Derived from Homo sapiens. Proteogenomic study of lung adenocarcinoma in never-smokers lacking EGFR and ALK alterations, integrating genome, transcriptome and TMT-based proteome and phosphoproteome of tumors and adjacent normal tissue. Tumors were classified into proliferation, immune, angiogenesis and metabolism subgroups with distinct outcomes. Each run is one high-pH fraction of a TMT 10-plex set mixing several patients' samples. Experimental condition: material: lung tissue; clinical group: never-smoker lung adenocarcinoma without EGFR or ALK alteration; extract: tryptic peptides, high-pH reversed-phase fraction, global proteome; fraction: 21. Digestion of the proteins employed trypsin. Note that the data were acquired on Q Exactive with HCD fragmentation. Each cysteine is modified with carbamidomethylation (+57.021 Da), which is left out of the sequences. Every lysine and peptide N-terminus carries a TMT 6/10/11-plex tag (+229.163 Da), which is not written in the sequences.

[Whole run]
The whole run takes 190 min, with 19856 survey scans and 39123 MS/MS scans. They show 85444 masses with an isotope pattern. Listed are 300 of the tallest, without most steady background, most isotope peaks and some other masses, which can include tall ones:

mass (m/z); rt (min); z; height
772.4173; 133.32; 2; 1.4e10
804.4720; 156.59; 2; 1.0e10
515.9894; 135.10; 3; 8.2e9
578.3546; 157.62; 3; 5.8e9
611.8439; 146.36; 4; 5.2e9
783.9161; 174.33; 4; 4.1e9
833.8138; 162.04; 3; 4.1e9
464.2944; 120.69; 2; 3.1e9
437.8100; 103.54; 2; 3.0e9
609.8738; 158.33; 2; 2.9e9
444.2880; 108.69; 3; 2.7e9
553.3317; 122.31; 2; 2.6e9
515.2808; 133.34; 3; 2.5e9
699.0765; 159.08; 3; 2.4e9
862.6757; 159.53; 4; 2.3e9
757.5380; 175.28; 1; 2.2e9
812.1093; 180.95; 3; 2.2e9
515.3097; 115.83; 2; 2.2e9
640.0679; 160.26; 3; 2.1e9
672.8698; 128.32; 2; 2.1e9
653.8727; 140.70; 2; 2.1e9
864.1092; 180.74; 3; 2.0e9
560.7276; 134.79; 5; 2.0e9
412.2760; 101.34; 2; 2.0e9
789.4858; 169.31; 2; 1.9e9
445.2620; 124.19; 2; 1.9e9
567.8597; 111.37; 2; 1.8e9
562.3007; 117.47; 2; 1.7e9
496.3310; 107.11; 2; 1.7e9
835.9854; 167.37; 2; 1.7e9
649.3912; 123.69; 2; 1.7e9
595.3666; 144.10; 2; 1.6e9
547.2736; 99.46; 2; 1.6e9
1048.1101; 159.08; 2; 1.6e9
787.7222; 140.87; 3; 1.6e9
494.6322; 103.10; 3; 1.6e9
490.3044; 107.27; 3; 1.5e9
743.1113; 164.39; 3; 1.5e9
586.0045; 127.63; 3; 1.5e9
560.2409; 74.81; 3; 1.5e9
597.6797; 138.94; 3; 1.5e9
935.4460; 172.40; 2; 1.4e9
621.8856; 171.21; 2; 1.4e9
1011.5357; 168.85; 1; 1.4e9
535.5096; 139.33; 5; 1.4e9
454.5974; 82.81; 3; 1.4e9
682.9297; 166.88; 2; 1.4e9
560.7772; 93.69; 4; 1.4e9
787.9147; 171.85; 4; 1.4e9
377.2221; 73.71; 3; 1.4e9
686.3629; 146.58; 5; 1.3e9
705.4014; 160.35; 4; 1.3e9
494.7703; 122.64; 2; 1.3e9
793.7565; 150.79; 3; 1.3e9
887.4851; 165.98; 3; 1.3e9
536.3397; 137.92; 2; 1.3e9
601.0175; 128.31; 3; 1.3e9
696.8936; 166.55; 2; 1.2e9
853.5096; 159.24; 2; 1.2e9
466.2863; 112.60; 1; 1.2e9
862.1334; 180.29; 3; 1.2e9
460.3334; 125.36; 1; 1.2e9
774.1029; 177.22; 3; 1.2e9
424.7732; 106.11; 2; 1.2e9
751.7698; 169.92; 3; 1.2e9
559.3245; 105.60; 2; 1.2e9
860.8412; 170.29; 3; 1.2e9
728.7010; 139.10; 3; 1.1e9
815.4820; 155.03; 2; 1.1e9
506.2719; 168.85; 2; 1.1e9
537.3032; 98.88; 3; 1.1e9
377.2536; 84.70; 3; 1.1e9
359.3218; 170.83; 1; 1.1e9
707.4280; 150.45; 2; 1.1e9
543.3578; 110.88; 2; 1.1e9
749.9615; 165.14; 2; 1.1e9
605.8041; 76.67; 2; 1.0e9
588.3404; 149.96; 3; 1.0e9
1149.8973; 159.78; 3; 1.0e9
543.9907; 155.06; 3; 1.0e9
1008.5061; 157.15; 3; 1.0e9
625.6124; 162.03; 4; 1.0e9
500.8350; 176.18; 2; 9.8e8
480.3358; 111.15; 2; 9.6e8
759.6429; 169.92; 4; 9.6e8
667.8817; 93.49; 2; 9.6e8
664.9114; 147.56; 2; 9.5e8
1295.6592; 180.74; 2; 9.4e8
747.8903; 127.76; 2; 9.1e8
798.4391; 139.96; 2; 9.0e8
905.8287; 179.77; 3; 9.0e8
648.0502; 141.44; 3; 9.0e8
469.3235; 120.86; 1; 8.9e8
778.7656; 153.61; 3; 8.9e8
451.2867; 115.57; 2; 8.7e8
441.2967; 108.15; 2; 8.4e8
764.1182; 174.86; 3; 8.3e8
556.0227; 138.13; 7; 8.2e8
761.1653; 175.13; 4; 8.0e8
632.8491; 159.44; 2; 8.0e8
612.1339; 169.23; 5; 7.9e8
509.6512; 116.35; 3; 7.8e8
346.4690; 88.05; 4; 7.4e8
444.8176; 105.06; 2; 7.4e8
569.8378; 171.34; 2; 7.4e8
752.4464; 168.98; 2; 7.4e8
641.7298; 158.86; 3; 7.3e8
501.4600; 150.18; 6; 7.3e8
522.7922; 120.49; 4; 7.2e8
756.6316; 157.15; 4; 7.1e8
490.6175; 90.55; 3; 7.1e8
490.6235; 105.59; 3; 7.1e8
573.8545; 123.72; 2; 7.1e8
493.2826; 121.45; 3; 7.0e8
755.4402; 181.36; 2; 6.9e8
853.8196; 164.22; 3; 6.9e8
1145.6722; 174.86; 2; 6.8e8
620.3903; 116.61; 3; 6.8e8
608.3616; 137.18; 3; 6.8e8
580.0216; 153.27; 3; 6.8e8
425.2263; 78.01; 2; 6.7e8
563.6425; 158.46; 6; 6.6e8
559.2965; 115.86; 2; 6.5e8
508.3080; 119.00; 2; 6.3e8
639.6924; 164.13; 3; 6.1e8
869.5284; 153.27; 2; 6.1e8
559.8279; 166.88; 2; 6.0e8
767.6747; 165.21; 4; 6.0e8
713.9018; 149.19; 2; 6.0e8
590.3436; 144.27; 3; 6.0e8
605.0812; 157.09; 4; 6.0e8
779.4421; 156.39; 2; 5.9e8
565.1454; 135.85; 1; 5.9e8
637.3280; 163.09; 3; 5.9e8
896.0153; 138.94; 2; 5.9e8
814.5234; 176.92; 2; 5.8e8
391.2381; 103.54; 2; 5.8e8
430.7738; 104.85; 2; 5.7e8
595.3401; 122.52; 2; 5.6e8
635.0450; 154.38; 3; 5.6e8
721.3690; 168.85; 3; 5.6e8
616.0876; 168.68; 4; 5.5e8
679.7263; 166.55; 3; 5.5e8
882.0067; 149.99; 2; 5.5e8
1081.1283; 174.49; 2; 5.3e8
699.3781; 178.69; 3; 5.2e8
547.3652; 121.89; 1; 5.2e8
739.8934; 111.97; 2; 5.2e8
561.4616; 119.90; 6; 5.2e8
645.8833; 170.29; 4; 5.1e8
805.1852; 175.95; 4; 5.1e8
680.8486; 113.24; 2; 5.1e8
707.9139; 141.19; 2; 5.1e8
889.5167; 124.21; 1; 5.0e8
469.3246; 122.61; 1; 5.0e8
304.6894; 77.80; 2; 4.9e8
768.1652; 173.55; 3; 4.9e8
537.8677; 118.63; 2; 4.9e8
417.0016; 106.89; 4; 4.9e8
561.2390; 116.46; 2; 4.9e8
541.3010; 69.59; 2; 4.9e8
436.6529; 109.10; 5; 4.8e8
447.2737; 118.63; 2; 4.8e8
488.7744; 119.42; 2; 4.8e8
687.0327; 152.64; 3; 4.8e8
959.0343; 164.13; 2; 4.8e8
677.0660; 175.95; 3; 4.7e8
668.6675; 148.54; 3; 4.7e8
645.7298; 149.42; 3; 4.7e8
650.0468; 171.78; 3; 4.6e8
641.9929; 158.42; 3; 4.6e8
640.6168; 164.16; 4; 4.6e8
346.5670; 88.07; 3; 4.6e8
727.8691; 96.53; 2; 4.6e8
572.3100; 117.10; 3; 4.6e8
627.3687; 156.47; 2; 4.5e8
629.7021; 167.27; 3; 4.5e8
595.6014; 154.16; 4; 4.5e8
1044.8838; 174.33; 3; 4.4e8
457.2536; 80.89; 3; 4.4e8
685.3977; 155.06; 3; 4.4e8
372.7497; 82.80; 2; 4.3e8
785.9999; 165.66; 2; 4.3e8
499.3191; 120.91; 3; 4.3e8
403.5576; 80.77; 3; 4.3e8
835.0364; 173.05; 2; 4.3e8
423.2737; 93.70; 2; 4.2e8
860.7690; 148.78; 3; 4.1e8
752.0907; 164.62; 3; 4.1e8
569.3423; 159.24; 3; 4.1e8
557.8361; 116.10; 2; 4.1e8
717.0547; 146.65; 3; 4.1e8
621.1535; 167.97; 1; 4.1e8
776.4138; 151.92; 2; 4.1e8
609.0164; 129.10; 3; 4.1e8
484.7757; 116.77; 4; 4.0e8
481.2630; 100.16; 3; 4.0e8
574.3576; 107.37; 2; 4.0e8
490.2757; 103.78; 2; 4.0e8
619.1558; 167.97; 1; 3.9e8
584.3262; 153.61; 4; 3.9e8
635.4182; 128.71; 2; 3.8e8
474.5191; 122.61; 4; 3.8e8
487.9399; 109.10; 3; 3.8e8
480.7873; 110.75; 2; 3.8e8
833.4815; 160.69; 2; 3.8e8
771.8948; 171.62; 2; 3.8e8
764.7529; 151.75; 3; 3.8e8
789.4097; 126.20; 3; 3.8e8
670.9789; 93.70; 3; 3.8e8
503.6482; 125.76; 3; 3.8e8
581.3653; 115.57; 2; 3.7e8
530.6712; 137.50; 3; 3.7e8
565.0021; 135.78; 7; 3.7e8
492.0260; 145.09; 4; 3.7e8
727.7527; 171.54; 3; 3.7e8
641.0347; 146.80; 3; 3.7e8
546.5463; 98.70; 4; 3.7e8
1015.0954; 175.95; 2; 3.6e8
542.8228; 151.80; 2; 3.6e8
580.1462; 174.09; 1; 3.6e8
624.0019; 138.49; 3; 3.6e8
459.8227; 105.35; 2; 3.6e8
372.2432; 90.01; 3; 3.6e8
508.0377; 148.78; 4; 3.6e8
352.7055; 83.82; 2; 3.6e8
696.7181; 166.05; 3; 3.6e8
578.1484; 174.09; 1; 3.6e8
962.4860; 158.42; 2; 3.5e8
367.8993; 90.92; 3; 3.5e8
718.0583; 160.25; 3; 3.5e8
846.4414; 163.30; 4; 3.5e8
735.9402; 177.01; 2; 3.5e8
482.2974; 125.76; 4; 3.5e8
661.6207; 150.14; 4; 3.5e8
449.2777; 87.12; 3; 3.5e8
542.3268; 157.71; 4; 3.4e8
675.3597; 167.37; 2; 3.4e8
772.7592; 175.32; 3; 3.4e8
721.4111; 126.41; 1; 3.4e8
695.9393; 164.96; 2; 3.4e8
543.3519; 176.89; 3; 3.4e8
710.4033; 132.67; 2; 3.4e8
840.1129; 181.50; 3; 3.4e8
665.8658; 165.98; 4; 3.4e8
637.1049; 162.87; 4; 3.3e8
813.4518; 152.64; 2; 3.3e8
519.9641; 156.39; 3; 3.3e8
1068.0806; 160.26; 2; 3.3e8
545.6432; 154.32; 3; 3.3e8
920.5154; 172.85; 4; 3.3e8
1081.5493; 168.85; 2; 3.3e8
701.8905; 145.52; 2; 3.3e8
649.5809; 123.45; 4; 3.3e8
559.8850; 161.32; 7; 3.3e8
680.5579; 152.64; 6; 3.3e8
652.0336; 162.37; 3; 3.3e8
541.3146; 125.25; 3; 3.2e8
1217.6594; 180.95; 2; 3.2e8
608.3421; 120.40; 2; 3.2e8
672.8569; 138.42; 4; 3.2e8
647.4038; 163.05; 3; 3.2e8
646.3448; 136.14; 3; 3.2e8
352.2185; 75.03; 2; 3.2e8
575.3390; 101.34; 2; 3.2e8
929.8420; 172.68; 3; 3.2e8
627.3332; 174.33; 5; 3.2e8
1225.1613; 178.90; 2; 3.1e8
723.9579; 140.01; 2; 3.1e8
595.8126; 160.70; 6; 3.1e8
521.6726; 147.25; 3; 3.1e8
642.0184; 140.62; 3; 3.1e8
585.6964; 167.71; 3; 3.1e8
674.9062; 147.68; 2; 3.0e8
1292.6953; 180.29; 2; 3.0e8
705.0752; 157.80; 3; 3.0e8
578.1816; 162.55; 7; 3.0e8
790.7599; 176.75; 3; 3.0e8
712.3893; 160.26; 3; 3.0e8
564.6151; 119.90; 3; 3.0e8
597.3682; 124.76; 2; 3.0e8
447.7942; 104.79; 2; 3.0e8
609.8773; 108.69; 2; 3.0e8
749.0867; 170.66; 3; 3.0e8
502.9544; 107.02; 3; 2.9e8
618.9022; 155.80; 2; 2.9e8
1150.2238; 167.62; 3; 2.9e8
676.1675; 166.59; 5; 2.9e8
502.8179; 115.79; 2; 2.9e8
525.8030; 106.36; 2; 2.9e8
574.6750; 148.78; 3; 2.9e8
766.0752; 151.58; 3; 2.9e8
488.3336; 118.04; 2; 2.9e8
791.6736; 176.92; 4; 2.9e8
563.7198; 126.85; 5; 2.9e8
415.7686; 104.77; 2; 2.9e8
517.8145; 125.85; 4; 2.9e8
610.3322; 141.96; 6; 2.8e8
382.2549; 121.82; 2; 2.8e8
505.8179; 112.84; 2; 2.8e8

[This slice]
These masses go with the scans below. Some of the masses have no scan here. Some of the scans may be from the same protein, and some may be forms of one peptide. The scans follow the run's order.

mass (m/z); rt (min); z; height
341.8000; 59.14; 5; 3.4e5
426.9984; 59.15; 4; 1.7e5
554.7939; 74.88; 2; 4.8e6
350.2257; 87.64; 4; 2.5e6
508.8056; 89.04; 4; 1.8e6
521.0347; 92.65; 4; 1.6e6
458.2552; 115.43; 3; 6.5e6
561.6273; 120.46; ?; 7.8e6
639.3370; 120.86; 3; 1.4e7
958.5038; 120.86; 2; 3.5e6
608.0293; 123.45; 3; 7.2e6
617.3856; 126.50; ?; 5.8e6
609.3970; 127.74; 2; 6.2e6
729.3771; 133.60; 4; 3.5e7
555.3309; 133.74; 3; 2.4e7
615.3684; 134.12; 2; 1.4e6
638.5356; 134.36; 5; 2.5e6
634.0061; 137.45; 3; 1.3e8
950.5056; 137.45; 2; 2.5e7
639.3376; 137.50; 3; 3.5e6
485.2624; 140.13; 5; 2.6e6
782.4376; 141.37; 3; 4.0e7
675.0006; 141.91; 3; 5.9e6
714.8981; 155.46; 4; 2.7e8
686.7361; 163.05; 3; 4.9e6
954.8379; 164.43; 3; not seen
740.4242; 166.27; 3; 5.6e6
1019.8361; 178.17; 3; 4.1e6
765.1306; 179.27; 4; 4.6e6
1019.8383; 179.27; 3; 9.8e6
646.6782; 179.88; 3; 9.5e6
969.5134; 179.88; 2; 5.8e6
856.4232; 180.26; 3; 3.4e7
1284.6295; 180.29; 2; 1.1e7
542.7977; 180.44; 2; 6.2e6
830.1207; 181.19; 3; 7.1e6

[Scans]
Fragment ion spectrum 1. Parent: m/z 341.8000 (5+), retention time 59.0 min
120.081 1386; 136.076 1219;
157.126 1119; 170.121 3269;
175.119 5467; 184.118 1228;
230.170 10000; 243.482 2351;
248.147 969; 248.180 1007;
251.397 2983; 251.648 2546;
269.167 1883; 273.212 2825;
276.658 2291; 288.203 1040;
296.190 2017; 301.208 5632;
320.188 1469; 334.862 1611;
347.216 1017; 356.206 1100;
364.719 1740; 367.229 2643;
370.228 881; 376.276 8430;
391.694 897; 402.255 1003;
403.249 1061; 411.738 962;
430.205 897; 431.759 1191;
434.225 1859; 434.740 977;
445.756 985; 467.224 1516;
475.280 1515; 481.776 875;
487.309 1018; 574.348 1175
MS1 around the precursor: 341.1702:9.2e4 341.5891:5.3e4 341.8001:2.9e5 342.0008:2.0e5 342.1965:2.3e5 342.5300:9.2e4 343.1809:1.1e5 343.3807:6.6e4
Peptide: ATGQRPHHFLRR
Confidence in the match: 0.99
Close rivals: none in contention
Source protein: Tryptophan--tRNA ligase, cytoplasmic (WARS1, P23381)
Fragment annotation: y1 (175.12), y4++ (296.19), y5++ (364.72), y5+++ (243.48), y7++ (481.78), b1 (301.21), b2 (402.26), y4-NH3 (574.35), y5-NH3++ (356.21), a1 (273.21), immonium F (120.08), cleaved tag (230.17)

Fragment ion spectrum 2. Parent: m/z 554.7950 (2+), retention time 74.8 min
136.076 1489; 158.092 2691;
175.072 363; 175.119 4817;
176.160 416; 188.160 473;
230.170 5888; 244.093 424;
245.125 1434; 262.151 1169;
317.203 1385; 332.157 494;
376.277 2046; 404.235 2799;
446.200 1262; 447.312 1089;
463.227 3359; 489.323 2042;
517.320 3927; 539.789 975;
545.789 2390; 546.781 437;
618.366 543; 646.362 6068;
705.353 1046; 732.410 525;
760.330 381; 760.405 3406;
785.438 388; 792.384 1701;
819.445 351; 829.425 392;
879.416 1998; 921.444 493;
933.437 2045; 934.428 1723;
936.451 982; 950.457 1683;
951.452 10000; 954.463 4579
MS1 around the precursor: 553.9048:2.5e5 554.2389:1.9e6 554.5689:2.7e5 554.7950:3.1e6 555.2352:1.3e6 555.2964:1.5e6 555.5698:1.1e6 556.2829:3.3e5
Peptide: SSLENSSR
Confidence in the match: 0.99
Close rivals: none in contention
Source protein: Tetratricopeptide repeat protein 39A (TTC39A, Q5SRH9)
Fragment annotation: y1 (175.12), y2 (262.15), y4 (463.23), y6 (705.35), y7 (792.38), b1 (317.20), b2 (404.24), b3 (517.32), b4 (646.36), b5 (760.41), y1-NH3 (158.09), y2-NH3 (245.13), y3-NH3 (332.16), y4-NH3 (446.20), b6-H2O (829.43), a3 (489.32), a4 (618.37), a5 (732.41), precursor-H2O++ (545.79), int SS (175.07), int EN (244.09), cleaved tag (230.17)

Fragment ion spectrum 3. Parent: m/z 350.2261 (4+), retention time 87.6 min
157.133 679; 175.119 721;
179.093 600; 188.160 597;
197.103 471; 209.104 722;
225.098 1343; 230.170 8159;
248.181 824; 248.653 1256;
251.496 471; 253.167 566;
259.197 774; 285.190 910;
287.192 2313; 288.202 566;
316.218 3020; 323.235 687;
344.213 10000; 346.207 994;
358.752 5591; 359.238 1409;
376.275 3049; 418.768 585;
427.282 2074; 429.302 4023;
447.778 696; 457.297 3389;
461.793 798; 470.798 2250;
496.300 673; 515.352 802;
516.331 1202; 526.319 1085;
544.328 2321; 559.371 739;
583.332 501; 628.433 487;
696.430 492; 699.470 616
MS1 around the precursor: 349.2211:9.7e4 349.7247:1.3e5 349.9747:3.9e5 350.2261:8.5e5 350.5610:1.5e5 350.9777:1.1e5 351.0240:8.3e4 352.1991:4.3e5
Peptide: GGLSHALRK with an M+1 precursor
Confidence in the match: 0.99
Close rivals: none in contention
Source protein: TBC1 domain family member 15 (TBC1D15, Q8TC07)
Fragment annotation: y1 (376.28), y3++ (323.24), y4++ (358.75), y5++ (427.28), y5+++ (285.19), y6++ (470.80), b1 (287.19), b2 (344.21), b3 (457.30), b4 (544.33), y2-NH3 (515.35), y3-NH3 (628.43), y4-NH3 (699.47), y5-NH3++ (418.77), y6-H2O++ (461.79), b4-H2O (526.32), a1 (259.20), a2 (316.22), a3 (429.30), a4 (516.33), int SH-CO (197.10), int HA (209.10), int SH (225.10), cleaved tag (230.17)

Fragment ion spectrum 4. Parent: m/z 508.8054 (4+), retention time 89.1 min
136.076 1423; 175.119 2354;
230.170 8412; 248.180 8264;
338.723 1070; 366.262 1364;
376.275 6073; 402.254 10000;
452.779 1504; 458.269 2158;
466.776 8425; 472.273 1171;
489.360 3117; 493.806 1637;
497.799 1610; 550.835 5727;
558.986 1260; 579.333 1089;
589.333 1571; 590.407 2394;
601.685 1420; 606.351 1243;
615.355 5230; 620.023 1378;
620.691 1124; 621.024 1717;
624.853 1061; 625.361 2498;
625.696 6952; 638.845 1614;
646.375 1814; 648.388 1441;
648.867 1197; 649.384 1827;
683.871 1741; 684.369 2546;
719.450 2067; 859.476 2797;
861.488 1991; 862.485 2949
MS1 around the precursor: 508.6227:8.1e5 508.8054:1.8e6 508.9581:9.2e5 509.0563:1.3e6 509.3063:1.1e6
Peptide: TKDEPQRETLK
Confidence in the match: 0.99
Close rivals: none in contention
Source protein: CD9 antigen (CD9, P21926)
Fragment annotation: y1 (376.28), y2 (489.36), y3 (590.41), y4 (719.45), y7++ (550.84), y8++ (615.36), b3++ (402.25), b4++ (466.78), b6++ (579.33), y8-H2O++ (606.35), b7-NH3++ (648.87), cleaved tag (230.17)

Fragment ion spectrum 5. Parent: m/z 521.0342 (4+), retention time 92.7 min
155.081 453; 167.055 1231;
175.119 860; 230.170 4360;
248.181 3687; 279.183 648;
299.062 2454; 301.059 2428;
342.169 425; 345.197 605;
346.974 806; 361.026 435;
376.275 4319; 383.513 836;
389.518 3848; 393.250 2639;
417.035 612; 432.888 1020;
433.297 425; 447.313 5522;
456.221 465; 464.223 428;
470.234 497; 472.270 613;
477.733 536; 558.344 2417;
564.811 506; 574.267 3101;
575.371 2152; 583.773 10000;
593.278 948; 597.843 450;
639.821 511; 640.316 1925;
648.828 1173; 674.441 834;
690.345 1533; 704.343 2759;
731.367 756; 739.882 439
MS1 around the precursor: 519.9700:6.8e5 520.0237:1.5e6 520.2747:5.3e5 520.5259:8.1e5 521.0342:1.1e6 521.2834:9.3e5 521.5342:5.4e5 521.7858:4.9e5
Peptide: DNDHSRPDIQVQAK
Confidence in the match: 0.99
Close rivals: none in contention
Source protein: Probable arginine--tRNA ligase, mitochondrial (RARS2, Q5T160)
Fragment annotation: y1 (376.28), y2 (447.31), y3 (575.37), y4 (674.44), b1 (345.20), b3 (574.27), b6++ (477.73), b8++ (583.77), b8+++ (389.52), b9++ (640.32), b10++ (704.34), y3-NH3 (558.34), int SRPD (456.22), cleaved tag (230.17)

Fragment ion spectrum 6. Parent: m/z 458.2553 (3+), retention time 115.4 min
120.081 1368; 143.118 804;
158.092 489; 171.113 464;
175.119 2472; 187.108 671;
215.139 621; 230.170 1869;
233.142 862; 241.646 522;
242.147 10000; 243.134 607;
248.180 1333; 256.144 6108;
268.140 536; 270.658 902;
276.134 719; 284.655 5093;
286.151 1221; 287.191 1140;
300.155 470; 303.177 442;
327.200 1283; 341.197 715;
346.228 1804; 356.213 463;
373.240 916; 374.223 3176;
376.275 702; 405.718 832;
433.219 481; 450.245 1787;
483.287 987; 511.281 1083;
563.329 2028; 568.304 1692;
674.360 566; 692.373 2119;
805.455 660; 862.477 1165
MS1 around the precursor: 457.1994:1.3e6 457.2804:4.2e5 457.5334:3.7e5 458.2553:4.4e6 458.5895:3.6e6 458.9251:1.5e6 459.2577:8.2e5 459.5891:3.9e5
Peptide: GSHGLEIFQR
Confidence in the match: 0.99
Close rivals: none in contention
Source protein: Dickkopf-related protein 2 (DKK2, Q9UBU2) (or a close relative)
Fragment annotation: y1 (175.12), y2 (303.18), y3 (450.25), y4 (563.33), y5 (692.37), y6 (805.46), y7 (862.48), b1 (287.19), b2 (374.22), b3 (511.28), b3++ (256.14), b4 (568.30), b4++ (284.66), b5++ (341.20), b6++ (405.72), y1-NH3 (158.09), y2-NH3 (286.15), y3-NH3 (433.22), y5-H2O (674.36), b2-H2O (356.21), a2 (346.23), a3 (483.29), int GL-CO (143.12), int GL (171.11), int LE-CO (215.14), int LE (243.13), int FQ (276.13), int GLE (300.16), immonium F (120.08), cleaved tag (230.17)

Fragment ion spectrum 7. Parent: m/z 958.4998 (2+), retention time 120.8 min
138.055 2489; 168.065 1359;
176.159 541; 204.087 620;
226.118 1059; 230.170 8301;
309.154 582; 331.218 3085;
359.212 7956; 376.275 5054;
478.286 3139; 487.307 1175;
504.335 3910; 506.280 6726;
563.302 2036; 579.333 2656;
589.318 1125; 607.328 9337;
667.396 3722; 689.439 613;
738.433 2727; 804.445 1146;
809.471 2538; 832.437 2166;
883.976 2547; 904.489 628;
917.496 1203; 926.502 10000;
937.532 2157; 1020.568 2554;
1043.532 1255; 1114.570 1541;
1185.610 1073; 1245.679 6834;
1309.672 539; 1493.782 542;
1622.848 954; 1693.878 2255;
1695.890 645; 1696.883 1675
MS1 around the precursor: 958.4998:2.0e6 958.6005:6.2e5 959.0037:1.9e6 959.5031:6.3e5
Peptide: EFTPQM(+15.99)QAAYQK
Confidence in the match: 0.99
Close rivals: none in contention
Source protein: Hemoglobin subunit delta (HBD, P02042) (or a close relative)
Fragment annotation: y1 (376.28), y2 (504.34), y3 (667.40), y4 (738.43), y5 (809.47), y6 (937.53), y9 (1309.67), b1 (359.21), b2 (506.28), b3 (607.33), b5 (832.44), y2-NH3 (487.31), y7-CH4SO (1020.57), y9-CH4SO (1245.68), b3-H2O (589.32), b7-CH4SO (1043.53), b8-CH4SO (1114.57), b9-CH4SO (1185.61), a1 (331.22), a2 (478.29), a3 (579.33), a5 (804.45), precursor-CH4SO++ (926.50), int PQ (226.12), cleaved tag (230.17)

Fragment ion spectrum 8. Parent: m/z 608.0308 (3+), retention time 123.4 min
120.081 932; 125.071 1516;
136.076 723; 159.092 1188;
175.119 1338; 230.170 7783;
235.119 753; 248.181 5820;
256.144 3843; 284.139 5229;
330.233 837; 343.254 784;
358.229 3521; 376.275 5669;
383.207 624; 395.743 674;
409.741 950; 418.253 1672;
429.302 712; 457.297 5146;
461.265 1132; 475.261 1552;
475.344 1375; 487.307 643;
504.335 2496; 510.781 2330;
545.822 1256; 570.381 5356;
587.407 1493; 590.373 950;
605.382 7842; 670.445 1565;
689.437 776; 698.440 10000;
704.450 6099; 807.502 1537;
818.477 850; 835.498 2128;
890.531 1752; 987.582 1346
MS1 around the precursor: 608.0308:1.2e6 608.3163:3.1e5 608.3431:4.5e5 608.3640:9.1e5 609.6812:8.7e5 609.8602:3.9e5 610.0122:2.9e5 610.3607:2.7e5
Peptide: QVLQHPWVTQK
Confidence in the match: 0.99
Close rivals: none in contention
Source protein: Ribosomal protein S6 kinase alpha-1 (RPS6KA1, Q15418)
Fragment annotation: y1 (376.28), y2 (504.34), y3 (605.38), y4 (704.45), y5 (890.53), y6 (987.58), b1 (358.23), b2 (457.30), b3 (570.38), b4 (698.44), b5 (835.50), b5++ (418.25), y2-NH3 (487.31), b5-NH3 (818.48), b5-NH3++ (409.74), a1 (330.23), a2 (429.30), a4 (670.45), a5 (807.50), int HP (235.12), int PW-CO (256.14), int PW (284.14), int PWV (383.21), immonium W (159.09), cleaved tag (230.17)

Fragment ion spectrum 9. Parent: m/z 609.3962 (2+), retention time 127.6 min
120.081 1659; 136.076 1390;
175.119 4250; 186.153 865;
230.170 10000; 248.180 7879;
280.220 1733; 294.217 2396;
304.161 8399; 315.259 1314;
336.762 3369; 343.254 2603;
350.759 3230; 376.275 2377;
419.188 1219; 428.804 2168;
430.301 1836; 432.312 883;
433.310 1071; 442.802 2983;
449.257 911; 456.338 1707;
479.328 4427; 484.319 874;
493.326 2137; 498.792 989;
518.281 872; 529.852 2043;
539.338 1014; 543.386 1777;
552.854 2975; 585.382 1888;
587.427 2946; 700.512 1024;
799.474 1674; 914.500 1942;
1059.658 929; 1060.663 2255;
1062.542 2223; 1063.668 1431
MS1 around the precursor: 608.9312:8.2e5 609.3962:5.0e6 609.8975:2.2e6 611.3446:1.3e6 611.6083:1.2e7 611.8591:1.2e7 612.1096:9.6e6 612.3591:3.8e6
Peptide: KLPSTTL
Confidence in the match: 0.90
Close rivals: none in contention
Source protein: Ribosomal protein S6 kinase alpha-1 (RPS6KA1, Q15418)
Fragment annotation: y5 (518.28), b1 (587.43), b2 (700.51), b4++ (442.80), b5++ (493.33), b5-H2O++ (484.32), cleaved tag (230.17)

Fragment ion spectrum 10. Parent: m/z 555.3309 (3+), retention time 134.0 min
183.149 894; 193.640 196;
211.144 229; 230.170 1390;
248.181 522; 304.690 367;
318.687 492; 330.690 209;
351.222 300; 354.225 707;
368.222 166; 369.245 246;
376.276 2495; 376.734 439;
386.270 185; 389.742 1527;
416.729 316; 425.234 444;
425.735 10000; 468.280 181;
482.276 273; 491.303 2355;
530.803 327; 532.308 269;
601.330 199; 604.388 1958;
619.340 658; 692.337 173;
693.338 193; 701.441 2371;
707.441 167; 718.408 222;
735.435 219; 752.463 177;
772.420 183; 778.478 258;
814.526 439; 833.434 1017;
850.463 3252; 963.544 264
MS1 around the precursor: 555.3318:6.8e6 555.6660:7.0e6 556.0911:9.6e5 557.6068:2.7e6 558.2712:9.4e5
Peptide: RYSVDIPLDK
Confidence in the match: 0.99
Close rivals: none in contention
Source protein: Large ribosomal subunit protein eL27 (RPL27, P61353)
Fragment annotation: y1 (376.28), y2 (491.30), y3 (604.39), y4 (701.44), y4++ (351.22), y5 (814.53), b1 (386.27), b1++ (193.64), b3++ (318.69), b4 (735.44), b4++ (368.22), b5 (850.46), b5++ (425.74), b6 (963.54), b6++ (482.28), b7++ (530.80), b2-NH3 (532.31), b3-NH3 (619.34), b4-NH3 (718.41), b5-NH3 (833.43), b5-H2O++ (416.73), a4 (707.44), int IP-CO (183.15), int IP (211.14), cleaved tag (230.17)

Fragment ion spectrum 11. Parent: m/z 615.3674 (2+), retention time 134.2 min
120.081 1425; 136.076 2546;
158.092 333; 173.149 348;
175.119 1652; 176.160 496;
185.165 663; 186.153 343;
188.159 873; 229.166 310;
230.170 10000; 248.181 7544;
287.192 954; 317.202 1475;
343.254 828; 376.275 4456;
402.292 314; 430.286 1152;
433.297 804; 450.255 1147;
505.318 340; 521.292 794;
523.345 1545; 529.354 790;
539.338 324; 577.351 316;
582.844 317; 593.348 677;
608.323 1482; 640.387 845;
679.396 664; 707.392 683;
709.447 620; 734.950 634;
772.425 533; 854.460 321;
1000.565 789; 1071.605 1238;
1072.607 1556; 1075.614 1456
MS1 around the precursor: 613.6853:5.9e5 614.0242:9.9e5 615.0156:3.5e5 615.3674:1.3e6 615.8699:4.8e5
Peptide: GYASVFK
Confidence in the match: 0.99
Close rivals: none in contention
Source protein: SOSS complex subunit B1 (NABP2, Q9BQ15)
Fragment annotation: y1 (376.28), y2 (523.35), y4 (709.45), b1 (287.19), b2 (450.26), b3 (521.29), b4 (608.32), b5 (707.39), b6 (854.46), a5 (679.40), immonium F (120.08), immonium Y (136.08), cleaved tag (230.17)

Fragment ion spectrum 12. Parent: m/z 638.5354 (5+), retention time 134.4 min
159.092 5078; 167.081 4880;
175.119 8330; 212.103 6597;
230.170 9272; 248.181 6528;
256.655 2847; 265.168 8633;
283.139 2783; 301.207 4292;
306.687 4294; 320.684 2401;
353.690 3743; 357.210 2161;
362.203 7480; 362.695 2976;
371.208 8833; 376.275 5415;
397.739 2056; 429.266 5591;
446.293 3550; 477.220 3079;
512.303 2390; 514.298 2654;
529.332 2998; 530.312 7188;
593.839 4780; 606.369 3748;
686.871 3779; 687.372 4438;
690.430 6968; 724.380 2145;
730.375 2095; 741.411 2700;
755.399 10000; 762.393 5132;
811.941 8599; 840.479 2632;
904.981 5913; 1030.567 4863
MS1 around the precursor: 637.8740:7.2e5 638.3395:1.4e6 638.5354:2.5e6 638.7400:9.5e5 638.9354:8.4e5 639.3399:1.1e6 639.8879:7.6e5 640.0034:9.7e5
Peptide: AQM(+15.99)QTVPNAGHWIHADRPQDFIAAIR
Confidence in the match: 0.90
Close rivals: none in contention
Source protein: sn-1-specific diacylglycerol lipase ABHD11 (ABHD11, Q8NFV4)
Fragment annotation: y1 (175.12), y6 (690.43), y9 (1030.57), y10++ (593.84), y12++ (686.87), y13++ (755.40), y14++ (811.94), y15++ (904.98), y20+++ (762.39), b1 (301.21), b2 (429.27), b3-CH4SO (512.30), b5-CH4SO (741.41), b6-CH4SO (840.48), int PNA (283.14), int PNAGH (477.22), immonium W (159.09), cleaved tag (230.17), y12++ isotope (687.37)

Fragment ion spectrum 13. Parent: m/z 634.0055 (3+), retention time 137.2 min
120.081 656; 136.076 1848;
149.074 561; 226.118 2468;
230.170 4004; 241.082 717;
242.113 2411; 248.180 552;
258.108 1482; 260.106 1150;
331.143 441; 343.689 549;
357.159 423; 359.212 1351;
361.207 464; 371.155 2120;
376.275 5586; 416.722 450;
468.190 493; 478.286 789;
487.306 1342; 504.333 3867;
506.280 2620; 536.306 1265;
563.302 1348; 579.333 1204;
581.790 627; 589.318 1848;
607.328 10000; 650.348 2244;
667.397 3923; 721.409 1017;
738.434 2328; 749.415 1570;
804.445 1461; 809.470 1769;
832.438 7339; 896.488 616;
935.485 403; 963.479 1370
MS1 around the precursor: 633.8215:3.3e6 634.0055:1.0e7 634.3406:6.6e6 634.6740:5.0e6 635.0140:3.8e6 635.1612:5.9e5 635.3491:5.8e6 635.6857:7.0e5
Against scan 7, the neutral mass is about 15.99 Da lighter. Recurring here: that scan's b2, b3, b5, y1, y2, y3, y4 and y5.
Peptide: EFTPQMQAAYQK
Confidence in the match: 0.99
Close rivals: none in contention
Source protein: Hemoglobin subunit delta (HBD, P02042) (or a close relative)
Fragment annotation: y1 (376.28), y2 (504.33), y3 (667.40), y4 (738.43), y5 (809.47), b1 (359.21), b2 (506.28), b3 (607.33), b5 (832.44), b6 (963.48), y2-NH3 (487.31), y4-NH3 (721.41), y4-NH3++ (361.21), b3-H2O (589.32), a2 (478.29), a3 (579.33), a5 (804.45), a6 (935.49), int PQ (226.12), int QM (260.11), int MQA (331.14), int PQM (357.16), immonium F (120.08), immonium Y (136.08), cleaved tag (230.17)

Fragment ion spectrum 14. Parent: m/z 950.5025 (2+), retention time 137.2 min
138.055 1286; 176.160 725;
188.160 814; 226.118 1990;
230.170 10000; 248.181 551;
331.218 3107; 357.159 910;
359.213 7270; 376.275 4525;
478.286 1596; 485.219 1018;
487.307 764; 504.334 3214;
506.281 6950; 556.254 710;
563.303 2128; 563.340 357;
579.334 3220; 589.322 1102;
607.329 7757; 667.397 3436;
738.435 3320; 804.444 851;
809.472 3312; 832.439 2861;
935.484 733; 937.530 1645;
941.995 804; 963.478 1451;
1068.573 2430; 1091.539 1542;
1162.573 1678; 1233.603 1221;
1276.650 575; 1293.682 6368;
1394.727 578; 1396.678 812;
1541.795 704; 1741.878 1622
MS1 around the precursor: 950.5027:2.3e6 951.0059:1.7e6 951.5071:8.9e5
Same neutral mass as scan 13, in a different charge state and at about the same time. Shared peaks include that scan's b3, b5, b6, y1, y2, y3, y4 and y5.
Peptide: EFTPQMQAAYQK
Confidence in the match: 0.99
Close rivals: none in contention
Source protein: Hemoglobin subunit delta (HBD, P02042) (or a close relative)
Fragment annotation: y1 (376.28), y2 (504.33), y3 (667.40), y4 (738.44), y5 (809.47), y6 (937.53), y7 (1068.57), y9 (1293.68), y10 (1394.73), y11 (1541.80), b1 (359.21), b2 (506.28), b3 (607.33), b5 (832.44), b6 (963.48), b7 (1091.54), b8 (1162.57), b9 (1233.60), b10 (1396.68), y2-NH3 (487.31), y9-NH3 (1276.65), b3-H2O (589.32), a1 (331.22), a2 (478.29), a3 (579.33), a5 (804.44), a6 (935.48), precursor-NH3++ (942.00), int PQ (226.12), int PQM (357.16), int PQMQ (485.22), int PQMQA (556.25), cleaved tag (230.17)

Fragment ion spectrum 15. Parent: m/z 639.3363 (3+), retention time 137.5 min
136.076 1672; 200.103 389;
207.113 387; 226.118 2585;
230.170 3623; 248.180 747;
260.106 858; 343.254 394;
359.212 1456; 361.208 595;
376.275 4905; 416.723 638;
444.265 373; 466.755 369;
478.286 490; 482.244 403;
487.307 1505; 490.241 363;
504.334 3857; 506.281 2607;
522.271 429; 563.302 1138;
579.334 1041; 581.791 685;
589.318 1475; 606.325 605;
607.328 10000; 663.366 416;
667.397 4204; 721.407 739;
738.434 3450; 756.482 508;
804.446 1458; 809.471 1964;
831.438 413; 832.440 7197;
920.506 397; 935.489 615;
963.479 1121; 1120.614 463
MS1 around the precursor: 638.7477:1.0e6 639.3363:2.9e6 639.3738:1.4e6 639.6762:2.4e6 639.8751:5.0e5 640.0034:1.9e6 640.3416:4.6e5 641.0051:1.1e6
The same neutral mass as scan 7, in a different charge state, but 17 min later. Recurring here: scan 7's b2, b3, b5, y1, y2, y3, y4 and y5.
Peptide: EFTPQM(+15.99)QAAYQK
Confidence in the match: 0.99
Close rivals: none in contention
Source protein: Hemoglobin subunit delta (HBD, P02042) (or a close relative)
Fragment annotation: y1 (376.28), y2 (504.33), y3 (667.40), y4 (738.43), y5 (809.47), b1 (359.21), b2 (506.28), b3 (607.33), b5 (832.44), y2-NH3 (487.31), y4-NH3 (721.41), y4-NH3++ (361.21), y6-NH3 (920.51), b3-H2O (589.32), a2 (478.29), a3 (579.33), a5 (804.45), int QA (200.10), int PQ (226.12), immonium Y (136.08), cleaved tag (230.17)

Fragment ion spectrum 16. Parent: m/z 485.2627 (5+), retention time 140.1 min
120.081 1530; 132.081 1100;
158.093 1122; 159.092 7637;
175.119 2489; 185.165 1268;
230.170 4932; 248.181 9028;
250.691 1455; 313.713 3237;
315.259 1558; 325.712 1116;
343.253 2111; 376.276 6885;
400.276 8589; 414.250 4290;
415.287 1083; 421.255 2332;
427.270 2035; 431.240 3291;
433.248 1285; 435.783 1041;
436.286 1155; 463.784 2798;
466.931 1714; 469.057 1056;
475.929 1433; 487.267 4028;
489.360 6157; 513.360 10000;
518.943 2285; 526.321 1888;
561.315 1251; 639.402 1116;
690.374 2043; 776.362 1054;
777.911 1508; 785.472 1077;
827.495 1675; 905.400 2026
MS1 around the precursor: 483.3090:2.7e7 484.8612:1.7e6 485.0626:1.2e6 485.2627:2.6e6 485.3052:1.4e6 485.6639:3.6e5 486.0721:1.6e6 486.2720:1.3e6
Peptide: unassigned

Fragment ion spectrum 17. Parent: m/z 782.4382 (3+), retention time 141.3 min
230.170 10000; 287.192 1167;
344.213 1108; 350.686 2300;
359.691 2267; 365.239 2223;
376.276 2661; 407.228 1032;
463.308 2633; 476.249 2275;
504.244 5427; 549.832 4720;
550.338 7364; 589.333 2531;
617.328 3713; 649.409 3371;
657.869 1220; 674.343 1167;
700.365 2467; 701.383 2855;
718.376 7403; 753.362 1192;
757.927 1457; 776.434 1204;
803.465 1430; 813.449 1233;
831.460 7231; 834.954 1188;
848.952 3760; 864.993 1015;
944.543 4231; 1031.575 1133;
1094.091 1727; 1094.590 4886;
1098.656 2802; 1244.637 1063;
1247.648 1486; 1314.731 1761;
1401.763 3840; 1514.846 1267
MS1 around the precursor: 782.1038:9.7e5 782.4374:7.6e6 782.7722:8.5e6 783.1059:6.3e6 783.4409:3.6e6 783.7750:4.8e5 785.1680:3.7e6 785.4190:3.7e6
Peptide: IPKEDGESTD(-18.01)RLMGK
Confidence in the match: 0.35
Close rivals: none in contention
Source protein: Breakpoint cluster region protein (BCR, P11274), if the peptide is right
Fragment annotation: y1 (376.28), b6 (1098.66), b6++ (549.83), b8 (1314.73), b8++ (657.87), b11++ (834.95), precursor-H2O+++ (776.43), cleaved tag (230.17)

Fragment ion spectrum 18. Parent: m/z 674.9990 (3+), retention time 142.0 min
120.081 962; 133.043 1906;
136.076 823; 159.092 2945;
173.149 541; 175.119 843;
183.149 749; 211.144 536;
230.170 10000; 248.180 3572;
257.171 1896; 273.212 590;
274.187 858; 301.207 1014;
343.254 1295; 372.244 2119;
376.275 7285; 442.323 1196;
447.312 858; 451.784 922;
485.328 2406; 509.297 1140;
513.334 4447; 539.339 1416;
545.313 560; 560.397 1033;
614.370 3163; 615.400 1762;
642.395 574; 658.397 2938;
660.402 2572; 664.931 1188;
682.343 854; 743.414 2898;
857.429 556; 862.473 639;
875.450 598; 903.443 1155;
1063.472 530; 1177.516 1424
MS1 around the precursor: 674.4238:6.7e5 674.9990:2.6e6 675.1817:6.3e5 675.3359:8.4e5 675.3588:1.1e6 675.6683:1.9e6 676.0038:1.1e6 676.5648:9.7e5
Peptide: AAIEECCNWFHK
Confidence in the match: 0.99
Close rivals: none in contention
Source protein: Glycogen debranching enzyme (AGL, P35573)
Fragment annotation: y1 (376.28), y2 (513.33), y2++ (257.17), y3 (660.40), b1 (301.21), b2 (372.24), b3 (485.33), b4 (614.37), b5 (743.41), b6 (903.44), b7 (1063.47), b8 (1177.52), y3-H2O (642.40), a1 (273.21), a6 (875.45), immonium F (120.08), immonium C(cam) (133.04), immonium W (159.09), cleaved tag (230.17)

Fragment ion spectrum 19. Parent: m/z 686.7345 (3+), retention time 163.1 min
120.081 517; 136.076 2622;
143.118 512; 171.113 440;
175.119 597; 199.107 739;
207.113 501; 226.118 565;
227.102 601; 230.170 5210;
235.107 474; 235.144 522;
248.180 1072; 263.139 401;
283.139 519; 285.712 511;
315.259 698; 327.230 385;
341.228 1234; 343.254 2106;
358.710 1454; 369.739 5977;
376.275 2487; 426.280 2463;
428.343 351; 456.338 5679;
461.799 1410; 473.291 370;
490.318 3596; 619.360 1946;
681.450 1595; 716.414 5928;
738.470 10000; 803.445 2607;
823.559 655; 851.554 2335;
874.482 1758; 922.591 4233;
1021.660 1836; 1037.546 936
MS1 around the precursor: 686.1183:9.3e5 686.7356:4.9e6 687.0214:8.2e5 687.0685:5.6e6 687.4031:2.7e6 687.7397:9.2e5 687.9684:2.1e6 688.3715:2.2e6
Peptide: LLPQGLAVYASPENK
Confidence in the match: 0.90
Close rivals: none in contention
Source protein: Large ribosomal subunit protein bL9m (MRPL9, Q9BYD2)
Fragment annotation: y1 (376.28), y2 (490.32), y3 (619.36), y4 (716.41), y4++ (358.71), y5 (803.45), y6 (874.48), y7 (1037.55), b1 (343.25), b2 (456.34), b4 (681.45), b5 (738.47), b6 (851.55), b7 (922.59), b8 (1021.66), y2-NH3 (473.29), a1 (315.26), a2 (428.34), a6 (823.56), int GL-CO (143.12), int GL (171.11), int PE-CO (199.11), int YA-CO (207.11), int PQ (226.12), int PE (227.10), int YA (235.11), int VY-CO (235.14), int VY (263.14), int PQG (283.14), immonium Y (136.08), cleaved tag (230.17)

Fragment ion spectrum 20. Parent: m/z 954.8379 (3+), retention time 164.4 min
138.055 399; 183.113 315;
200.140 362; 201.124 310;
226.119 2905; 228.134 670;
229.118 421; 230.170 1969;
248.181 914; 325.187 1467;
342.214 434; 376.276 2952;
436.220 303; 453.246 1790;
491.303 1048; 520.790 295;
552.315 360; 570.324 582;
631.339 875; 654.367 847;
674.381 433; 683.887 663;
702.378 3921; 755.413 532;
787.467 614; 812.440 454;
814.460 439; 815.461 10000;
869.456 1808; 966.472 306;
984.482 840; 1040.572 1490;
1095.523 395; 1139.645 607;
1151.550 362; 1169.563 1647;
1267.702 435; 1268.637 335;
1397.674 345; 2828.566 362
Peptide: WNTALPQVQVVEVGQDGGTYDK
Confidence in the match: 0.99
Close rivals: none in contention
Source protein: Rho guanine nucleotide exchange factor 10-like protein (ARHGEF10L, Q9HCE6)
Fragment annotation: y1 (376.28), y2 (491.30), y3 (654.37), y4 (755.41), y5 (812.44), y6 (869.46), y7 (984.48), y9 (1169.56), y10 (1268.64), y11 (1397.67), b3 (631.34), b4 (702.38), b5 (815.46), b7 (1040.57), b8 (1139.65), b9 (1267.70), y7-H2O (966.47), y8-NH3 (1095.52), y9-H2O (1151.55), a4 (674.38), a5 (787.47), int QV-CO (200.14), int VE-CO (201.12), int PQ (226.12), int QV (228.13), int VE (229.12), int PQV (325.19), int PQVQ (453.25), int PQVQV (552.32), cleaved tag (230.17)

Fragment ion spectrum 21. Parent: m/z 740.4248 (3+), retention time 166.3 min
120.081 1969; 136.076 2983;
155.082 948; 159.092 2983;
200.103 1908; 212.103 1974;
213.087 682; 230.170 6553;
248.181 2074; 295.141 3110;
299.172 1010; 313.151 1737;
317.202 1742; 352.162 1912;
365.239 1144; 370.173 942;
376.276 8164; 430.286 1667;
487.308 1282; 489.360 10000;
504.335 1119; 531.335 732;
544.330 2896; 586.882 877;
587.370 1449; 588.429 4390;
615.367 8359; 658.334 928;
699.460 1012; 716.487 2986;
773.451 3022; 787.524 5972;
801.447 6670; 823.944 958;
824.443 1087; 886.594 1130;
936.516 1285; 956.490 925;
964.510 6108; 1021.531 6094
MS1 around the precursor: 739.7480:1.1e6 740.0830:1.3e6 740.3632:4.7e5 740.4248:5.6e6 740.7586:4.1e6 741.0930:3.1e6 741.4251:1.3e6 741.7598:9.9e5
Peptide: SIGQWYGPNTVAQVLK
Confidence in the match: 0.99
Close rivals: none in contention
Source protein: Cysteine protease ATG4B (ATG4B, Q9Y4P1)
Fragment annotation: y1 (376.28), y2 (489.36), y3 (588.43), y4 (716.49), y5 (787.52), y6 (886.59), b1 (317.20), b2 (430.29), b3 (487.31), b4 (615.37), b5 (801.45), b6 (964.51), b7 (1021.53), y4-NH3 (699.46), a4 (587.37), a5 (773.45), a6 (936.52), int GP (155.08), int AQ (200.10), int PN (212.10), int PNT-H2O (295.14), int IGQ (299.17), int PNT (313.15), int GPNT (370.17), immonium Y (136.08), immonium W (159.09), cleaved tag (230.17)

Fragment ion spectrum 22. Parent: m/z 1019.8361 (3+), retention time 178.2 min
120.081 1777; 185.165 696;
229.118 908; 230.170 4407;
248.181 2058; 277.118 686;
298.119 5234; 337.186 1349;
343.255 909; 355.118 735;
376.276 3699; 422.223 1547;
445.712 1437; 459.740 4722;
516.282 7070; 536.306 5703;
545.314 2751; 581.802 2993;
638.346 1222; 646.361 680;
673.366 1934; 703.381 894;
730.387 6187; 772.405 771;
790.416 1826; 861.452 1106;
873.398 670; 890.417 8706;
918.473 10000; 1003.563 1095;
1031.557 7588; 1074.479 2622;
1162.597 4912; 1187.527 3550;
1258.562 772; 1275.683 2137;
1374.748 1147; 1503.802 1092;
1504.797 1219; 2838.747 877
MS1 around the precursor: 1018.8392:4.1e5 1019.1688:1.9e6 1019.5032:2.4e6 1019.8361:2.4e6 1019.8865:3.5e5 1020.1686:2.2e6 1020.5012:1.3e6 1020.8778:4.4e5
Peptide: ISDTGSAGLMLVEFFAPW(+15.99)CGHCK
Confidence in the match: 0.90
Close rivals: ISDTGSAGLMLVEFFAP(+15.99)WCGHCK, probability 0.10
These differ only in where the modification sits.
Source protein: Protein disulfide-isomerase A3 (PDIA3, P30101)
Fragment annotation for the leading candidate: y1 (376.28), y2 (536.31), y3 (673.37), y3++ (337.19), y4 (730.39), y5 (890.42), y5++ (445.71), b1 (343.26), b3 (545.31), b4 (646.36), b5 (703.38), b6 (790.42), b7 (861.45), b8 (918.47), b9 (1031.56), b10 (1162.60), b11 (1275.68), b12 (1374.75), b13 (1503.80), y5-NH3 (873.40), b6-H2O (772.41), a9 (1003.56), int VE (229.12), int EF (277.12), int CGH (355.12), immonium F (120.08), cleaved tag (230.17), b13 isotope (1504.80)

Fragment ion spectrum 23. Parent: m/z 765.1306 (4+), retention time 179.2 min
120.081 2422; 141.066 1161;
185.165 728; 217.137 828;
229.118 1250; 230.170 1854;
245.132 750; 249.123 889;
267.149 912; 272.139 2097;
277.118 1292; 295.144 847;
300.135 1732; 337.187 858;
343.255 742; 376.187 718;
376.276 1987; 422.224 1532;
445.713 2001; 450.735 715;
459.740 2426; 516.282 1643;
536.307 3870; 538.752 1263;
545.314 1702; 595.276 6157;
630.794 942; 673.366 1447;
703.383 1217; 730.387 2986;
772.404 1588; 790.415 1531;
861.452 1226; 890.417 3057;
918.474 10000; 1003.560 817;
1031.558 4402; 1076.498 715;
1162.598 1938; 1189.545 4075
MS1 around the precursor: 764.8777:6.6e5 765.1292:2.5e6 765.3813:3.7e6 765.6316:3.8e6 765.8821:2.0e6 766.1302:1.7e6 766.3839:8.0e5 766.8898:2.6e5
Same neutral mass as scan 22, at another charge. A modification may sit on another residue here, which would move the fragments between the two sites. Shared peaks include that scan's b10, y1, y2, y3, y3++, y4, y5 and y5++.
Peptide: ISDTGSAGLMLVEFFAP(+15.99)WCGHCK
Confidence in the match: 0.90
Close rivals: ISDTGSAGLMLVEFFAPW(+15.99)CGHCK, probability 0.10
These differ only in where the modification sits.
Source protein: Protein disulfide-isomerase A3 (PDIA3, P30101)
Fragment annotation for the leading candidate: y1 (376.28), y2 (536.31), y3 (673.37), y3++ (337.19), y4 (730.39), y5 (890.42), y5++ (445.71), y6 (1076.50), y6++ (538.75), y7 (1189.55), y7++ (595.28), y8++ (630.79), b1 (343.26), b3 (545.31), b5 (703.38), b6 (790.42), b7 (861.45), b8 (918.47), b9 (1031.56), b10 (1162.60), b6-H2O (772.40), a9 (1003.56), int LM-CO (217.14), int VE (229.12), int LM (245.13), int EF-CO (249.12), int FF-CO (267.15), int P(+15.99)W-CO (272.14), int EF (277.12), int FF (295.14), int P(+15.99)W (300.14), int VEF (376.19), immonium F (120.08), cleaved tag (230.17)

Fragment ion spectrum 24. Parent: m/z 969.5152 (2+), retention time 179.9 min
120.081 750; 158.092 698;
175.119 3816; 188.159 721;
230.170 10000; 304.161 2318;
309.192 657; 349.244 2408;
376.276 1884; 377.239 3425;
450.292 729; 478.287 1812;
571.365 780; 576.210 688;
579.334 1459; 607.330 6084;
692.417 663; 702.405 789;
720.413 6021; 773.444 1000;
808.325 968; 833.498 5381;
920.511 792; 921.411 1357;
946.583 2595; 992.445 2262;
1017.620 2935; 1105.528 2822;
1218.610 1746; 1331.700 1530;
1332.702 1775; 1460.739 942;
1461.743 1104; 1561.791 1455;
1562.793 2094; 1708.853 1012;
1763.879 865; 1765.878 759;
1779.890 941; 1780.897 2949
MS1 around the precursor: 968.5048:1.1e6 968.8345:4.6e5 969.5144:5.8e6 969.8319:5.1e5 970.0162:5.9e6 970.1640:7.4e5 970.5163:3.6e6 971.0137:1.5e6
Peptide: FTELLLAITNCEER
Confidence in the match: 0.99
Close rivals: none in contention
Source protein: Ubiquitin carboxyl-terminal hydrolase CYLD (CYLD, Q9NQC7)
Fragment annotation: y1 (175.12), y2 (304.16), y6 (808.33), y7 (921.41), y8 (992.45), y9 (1105.53), y10 (1218.61), y11 (1331.70), y12 (1460.74), y13 (1561.79), b1 (377.24), b2 (478.29), b3 (607.33), b4 (720.41), b5 (833.50), b6 (946.58), b7 (1017.62), y1-NH3 (158.09), y4-NH3 (576.21), b4-H2O (702.41), a1 (349.24), a2 (450.29), a3 (579.33), a4 (692.42), immonium F (120.08), cleaved tag (230.17), y11 isotope (1332.70), y12 isotope (1461.74), y13 isotope (1562.79)

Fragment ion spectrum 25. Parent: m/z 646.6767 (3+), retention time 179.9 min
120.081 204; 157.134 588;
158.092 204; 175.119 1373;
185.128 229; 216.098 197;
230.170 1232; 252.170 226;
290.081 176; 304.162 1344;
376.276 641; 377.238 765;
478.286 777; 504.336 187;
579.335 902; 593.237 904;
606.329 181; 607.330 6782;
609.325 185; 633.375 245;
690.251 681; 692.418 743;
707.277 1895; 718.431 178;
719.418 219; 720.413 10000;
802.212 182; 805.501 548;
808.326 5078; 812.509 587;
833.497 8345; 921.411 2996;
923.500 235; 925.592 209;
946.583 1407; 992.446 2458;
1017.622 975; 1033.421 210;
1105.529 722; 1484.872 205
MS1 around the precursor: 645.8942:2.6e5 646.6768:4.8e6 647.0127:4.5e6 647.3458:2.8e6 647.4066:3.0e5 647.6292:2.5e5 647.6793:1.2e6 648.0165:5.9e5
The same neutral mass as scan 24, at another charge and at about the same time. Recurring here: scan 24's b6, b7, y1, y2, y6, y7, y8 and y9.
Peptide: FTELLLAITNCEER
Confidence in the match: 0.99
Close rivals: none in contention
Source protein: Ubiquitin carboxyl-terminal hydrolase CYLD (CYLD, Q9NQC7)
Fragment annotation: y1 (175.12), y2 (304.16), y4 (593.24), y5 (707.28), y6 (808.33), y7 (921.41), y8 (992.45), y9 (1105.53), b1 (377.24), b2 (478.29), b3 (607.33), b4 (720.41), b5 (833.50), b6 (946.58), b7 (1017.62), y1-NH3 (158.09), y5-NH3 (690.25), a3 (579.34), a4 (692.42), a5 (805.50), int LA-CO (157.13), int LA (185.13), int TN (216.10), int CE (290.08), immonium F (120.08), cleaved tag (230.17)

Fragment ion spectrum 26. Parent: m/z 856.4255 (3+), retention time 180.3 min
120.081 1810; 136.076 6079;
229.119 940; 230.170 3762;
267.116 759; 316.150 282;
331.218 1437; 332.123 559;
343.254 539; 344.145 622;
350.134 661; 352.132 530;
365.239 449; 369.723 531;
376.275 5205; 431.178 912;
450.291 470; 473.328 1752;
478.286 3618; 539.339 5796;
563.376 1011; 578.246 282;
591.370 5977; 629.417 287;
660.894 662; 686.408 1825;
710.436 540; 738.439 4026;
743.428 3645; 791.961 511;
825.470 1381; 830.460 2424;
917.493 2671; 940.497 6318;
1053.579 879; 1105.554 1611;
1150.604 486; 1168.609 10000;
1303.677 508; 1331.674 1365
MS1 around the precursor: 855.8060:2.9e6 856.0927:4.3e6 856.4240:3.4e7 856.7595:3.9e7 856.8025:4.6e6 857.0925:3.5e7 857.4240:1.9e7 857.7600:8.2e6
Peptide: TFIFSDLDYMGMSSGFYK
Confidence in the match: 0.99
Close rivals: none in contention
Source protein: Tryptophan--tRNA ligase, cytoplasmic (WARS1, P23381)
Fragment annotation: y1 (376.28), y2 (539.34), y3 (686.41), y4 (743.43), y5 (830.46), y6 (917.49), y8 (1105.55), b1 (331.22), b2 (478.29), b3 (591.37), b4 (738.44), b5 (825.47), b6 (940.50), b7 (1053.58), b8 (1168.61), b9 (1331.67), b8-H2O (1150.60), a2 (450.29), a3 (563.38), a9 (1303.68), int DL (229.12), int SDL (316.15), int FSD-H2O (332.12), int DLD (344.15), int FSD (350.13), int YMG (352.13), int SDLD (431.18), immonium F (120.08), immonium Y (136.08), cleaved tag (230.17)

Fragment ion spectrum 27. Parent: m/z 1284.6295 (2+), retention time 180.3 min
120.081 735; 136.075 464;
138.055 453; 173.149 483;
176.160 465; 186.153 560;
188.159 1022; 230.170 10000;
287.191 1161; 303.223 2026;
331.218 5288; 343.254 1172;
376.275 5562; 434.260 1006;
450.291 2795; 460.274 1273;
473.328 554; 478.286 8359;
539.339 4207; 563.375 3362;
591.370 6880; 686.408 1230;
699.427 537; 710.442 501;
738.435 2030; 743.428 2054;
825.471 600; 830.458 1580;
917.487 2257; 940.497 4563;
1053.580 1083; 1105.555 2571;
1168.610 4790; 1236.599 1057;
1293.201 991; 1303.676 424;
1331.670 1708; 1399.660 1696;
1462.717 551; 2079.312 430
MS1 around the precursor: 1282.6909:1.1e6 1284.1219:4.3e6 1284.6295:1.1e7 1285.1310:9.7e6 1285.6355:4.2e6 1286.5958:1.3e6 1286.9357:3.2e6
Peptide: TFIFSDLDYMGMSSGFYK with an M+1 precursor
Confidence in the match: 0.99
Close rivals: none in contention
Source protein: Tryptophan--tRNA ligase, cytoplasmic (WARS1, P23381)
Fragment annotation: y1 (376.28), y2 (539.34), y3 (686.41), y4 (743.43), y5 (830.46), y6 (917.49), y8 (1105.56), y9 (1236.60), y10 (1399.66), b1 (331.22), b2 (478.29), b3 (591.37), b4 (738.44), b5 (825.47), b6 (940.50), b7 (1053.58), b8 (1168.61), b9 (1331.67), b10 (1462.72), b2-H2O (460.27), a1 (303.22), a2 (450.29), a3 (563.38), a4 (710.44), a9 (1303.68), immonium F (120.08), immonium Y (136.08), cleaved tag (230.17)

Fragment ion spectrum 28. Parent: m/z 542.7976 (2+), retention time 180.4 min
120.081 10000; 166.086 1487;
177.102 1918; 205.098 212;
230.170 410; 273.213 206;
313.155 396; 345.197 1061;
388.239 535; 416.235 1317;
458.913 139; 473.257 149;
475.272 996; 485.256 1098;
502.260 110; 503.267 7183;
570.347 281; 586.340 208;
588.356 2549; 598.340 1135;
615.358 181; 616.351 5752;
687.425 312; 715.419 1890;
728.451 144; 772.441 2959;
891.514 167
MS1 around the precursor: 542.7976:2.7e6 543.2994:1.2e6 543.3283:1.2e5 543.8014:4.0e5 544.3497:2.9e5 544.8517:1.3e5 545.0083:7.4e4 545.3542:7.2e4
Peptide: DASIVGFF
Confidence in the match: 0.99
Close rivals: none in contention
Source protein: Protein disulfide-isomerase A3 (PDIA3, P30101)
Fragment annotation: y1 (166.09), y2 (313.16), b1 (345.20), b2 (416.24), b3 (503.27), b4 (616.35), b5 (715.42), b6 (772.44), b3-H2O (485.26), b4-H2O (598.34), a2 (388.24), a3 (475.27), a4 (588.36), a5 (687.43), int GF-CO (177.10), int GF (205.10), immonium F (120.08), cleaved tag (230.17)

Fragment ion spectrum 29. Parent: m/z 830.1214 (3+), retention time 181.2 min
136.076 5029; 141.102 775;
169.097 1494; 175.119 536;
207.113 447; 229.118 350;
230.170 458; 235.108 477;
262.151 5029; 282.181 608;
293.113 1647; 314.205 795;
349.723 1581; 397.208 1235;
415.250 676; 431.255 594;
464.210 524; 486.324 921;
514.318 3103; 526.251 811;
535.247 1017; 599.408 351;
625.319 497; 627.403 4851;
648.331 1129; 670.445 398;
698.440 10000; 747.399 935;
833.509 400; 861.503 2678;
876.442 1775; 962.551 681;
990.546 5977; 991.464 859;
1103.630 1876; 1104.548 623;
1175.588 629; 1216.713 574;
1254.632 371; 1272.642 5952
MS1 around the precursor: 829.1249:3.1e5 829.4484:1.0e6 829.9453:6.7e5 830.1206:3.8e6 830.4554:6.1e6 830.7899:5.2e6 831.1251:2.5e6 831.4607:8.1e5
Peptide: AGGVLAYELLPALDEVLASDSR
Confidence in the match: 0.99
Close rivals: none in contention
Source protein: Alpha-N-acetylglucosaminidase (NAGLU, P54802)
Fragment annotation: y1 (175.12), y2 (262.15), y4 (464.21), y5 (535.25), y6 (648.33), y7 (747.40), y8 (876.44), y9 (991.46), y10 (1104.55), y11 (1175.59), y12 (1272.64), b3 (415.25), b4 (514.32), b5 (627.40), b6 (698.44), b7 (861.50), b8 (990.55), b9 (1103.63), b10 (1216.71), y12-H2O (1254.63), a4 (486.32), a5 (599.41), a6 (670.45), a7 (833.51), a8 (962.55), int PA-CO (141.10), int PA (169.10), int AY-CO (207.11), int LD (229.12), int AY (235.11), int LPA (282.18), int YE (293.11), int PALD (397.21), int PALDE (526.25), int PALDEV (625.32), immonium Y (136.08), cleaved tag (230.17)

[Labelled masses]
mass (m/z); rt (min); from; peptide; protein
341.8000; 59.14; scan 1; ATGQRPHHFLRR; WARS1
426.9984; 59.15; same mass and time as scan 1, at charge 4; ATGQRPHHFLRR; WARS1
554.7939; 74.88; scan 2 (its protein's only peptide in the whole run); SSLENSSR; TTC39A (rests on one peptide)
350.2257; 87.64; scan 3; GGLSHALRK with an M+1 precursor; TBC1D15
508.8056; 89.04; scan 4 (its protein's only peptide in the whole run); TKDEPQRETLK; CD9 (rests on one peptide)
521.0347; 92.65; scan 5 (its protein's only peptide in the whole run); DNDHSRPDIQVQAK; RARS2 (rests on one peptide)
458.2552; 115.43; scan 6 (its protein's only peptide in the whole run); GSHGLEIFQR; DKK2 (or a close relative) (rests on one peptide)
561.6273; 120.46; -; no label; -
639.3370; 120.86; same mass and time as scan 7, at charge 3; EFTPQM(+15.99)QAAYQK; HBD (or a close relative)
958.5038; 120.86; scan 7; EFTPQM(+15.99)QAAYQK; HBD (or a close relative)
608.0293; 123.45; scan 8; QVLQHPWVTQK; RPS6KA1
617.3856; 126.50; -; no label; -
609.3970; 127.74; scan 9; KLPSTTL; RPS6KA1
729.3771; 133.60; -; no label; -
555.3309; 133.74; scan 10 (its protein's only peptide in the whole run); RYSVDIPLDK; RPL27 (rests on one peptide)
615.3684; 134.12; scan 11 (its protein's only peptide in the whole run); GYASVFK; NABP2 (rests on one peptide)
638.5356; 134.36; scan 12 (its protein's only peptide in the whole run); AQM(+15.99)QTVPNAGHWIHADRPQDFIAAIR; ABHD11 (rests on one peptide)
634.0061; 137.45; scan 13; EFTPQMQAAYQK; HBD (or a close relative)
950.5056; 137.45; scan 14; EFTPQMQAAYQK; HBD (or a close relative)
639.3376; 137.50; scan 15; EFTPQM(+15.99)QAAYQK; HBD (or a close relative)
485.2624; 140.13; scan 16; no label; -
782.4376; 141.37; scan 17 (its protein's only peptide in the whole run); IPKEDGESTD(-18.01)RLMGK (only a guess); BCR, if the peptide is right (rests on one peptide)
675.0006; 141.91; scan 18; AAIEECCNWFHK; AGL
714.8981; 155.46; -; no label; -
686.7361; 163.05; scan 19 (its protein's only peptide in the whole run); LLPQGLAVYASPENK; MRPL9 (rests on one peptide)
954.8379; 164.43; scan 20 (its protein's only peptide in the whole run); WNTALPQVQVVEVGQDGGTYDK; ARHGEF10L (rests on one peptide)
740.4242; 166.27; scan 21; SIGQWYGPNTVAQVLK; ATG4B
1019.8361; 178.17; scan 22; ISDTGSAGLMLVEFFAPW(+15.99)CGHCK (site uncertain); PDIA3
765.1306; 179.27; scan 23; ISDTGSAGLMLVEFFAP(+15.99)WCGHCK (site uncertain); PDIA3
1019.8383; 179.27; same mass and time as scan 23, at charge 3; ISDTGSAGLMLVEFFAP(+15.99)WCGHCK (site uncertain); PDIA3
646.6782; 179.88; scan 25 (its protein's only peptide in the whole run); FTELLLAITNCEER; CYLD (rests on one peptide)
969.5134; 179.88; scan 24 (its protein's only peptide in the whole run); FTELLLAITNCEER; CYLD (rests on one peptide)
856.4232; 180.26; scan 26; TFIFSDLDYMGMSSGFYK; WARS1
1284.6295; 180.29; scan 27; TFIFSDLDYMGMSSGFYK with an M+1 precursor; WARS1
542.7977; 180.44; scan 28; DASIVGFF; PDIA3
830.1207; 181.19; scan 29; AGGVLAYELLPALDEVLASDSR; NAGLU

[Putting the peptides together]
- Scans 1, 26 and 27: 2 peptides of Tryptophan--tRNA ligase, cytoplasmic (WARS1, P23381). These scans cover residues 123-134 and 232-249 of its 471 residues.
- Scans 8 and 9: 2 peptides of Ribosomal protein S6 kinase alpha-1 (RPS6KA1, Q15418). These scans cover residues 668-678 and 729-735 of its 735 residues.
- Scans 22, 23 and 28: 2 peptides of Protein disulfide-isomerase A3 (PDIA3, P30101). These scans cover residues 39-61 and 153-160 of its 505 residues.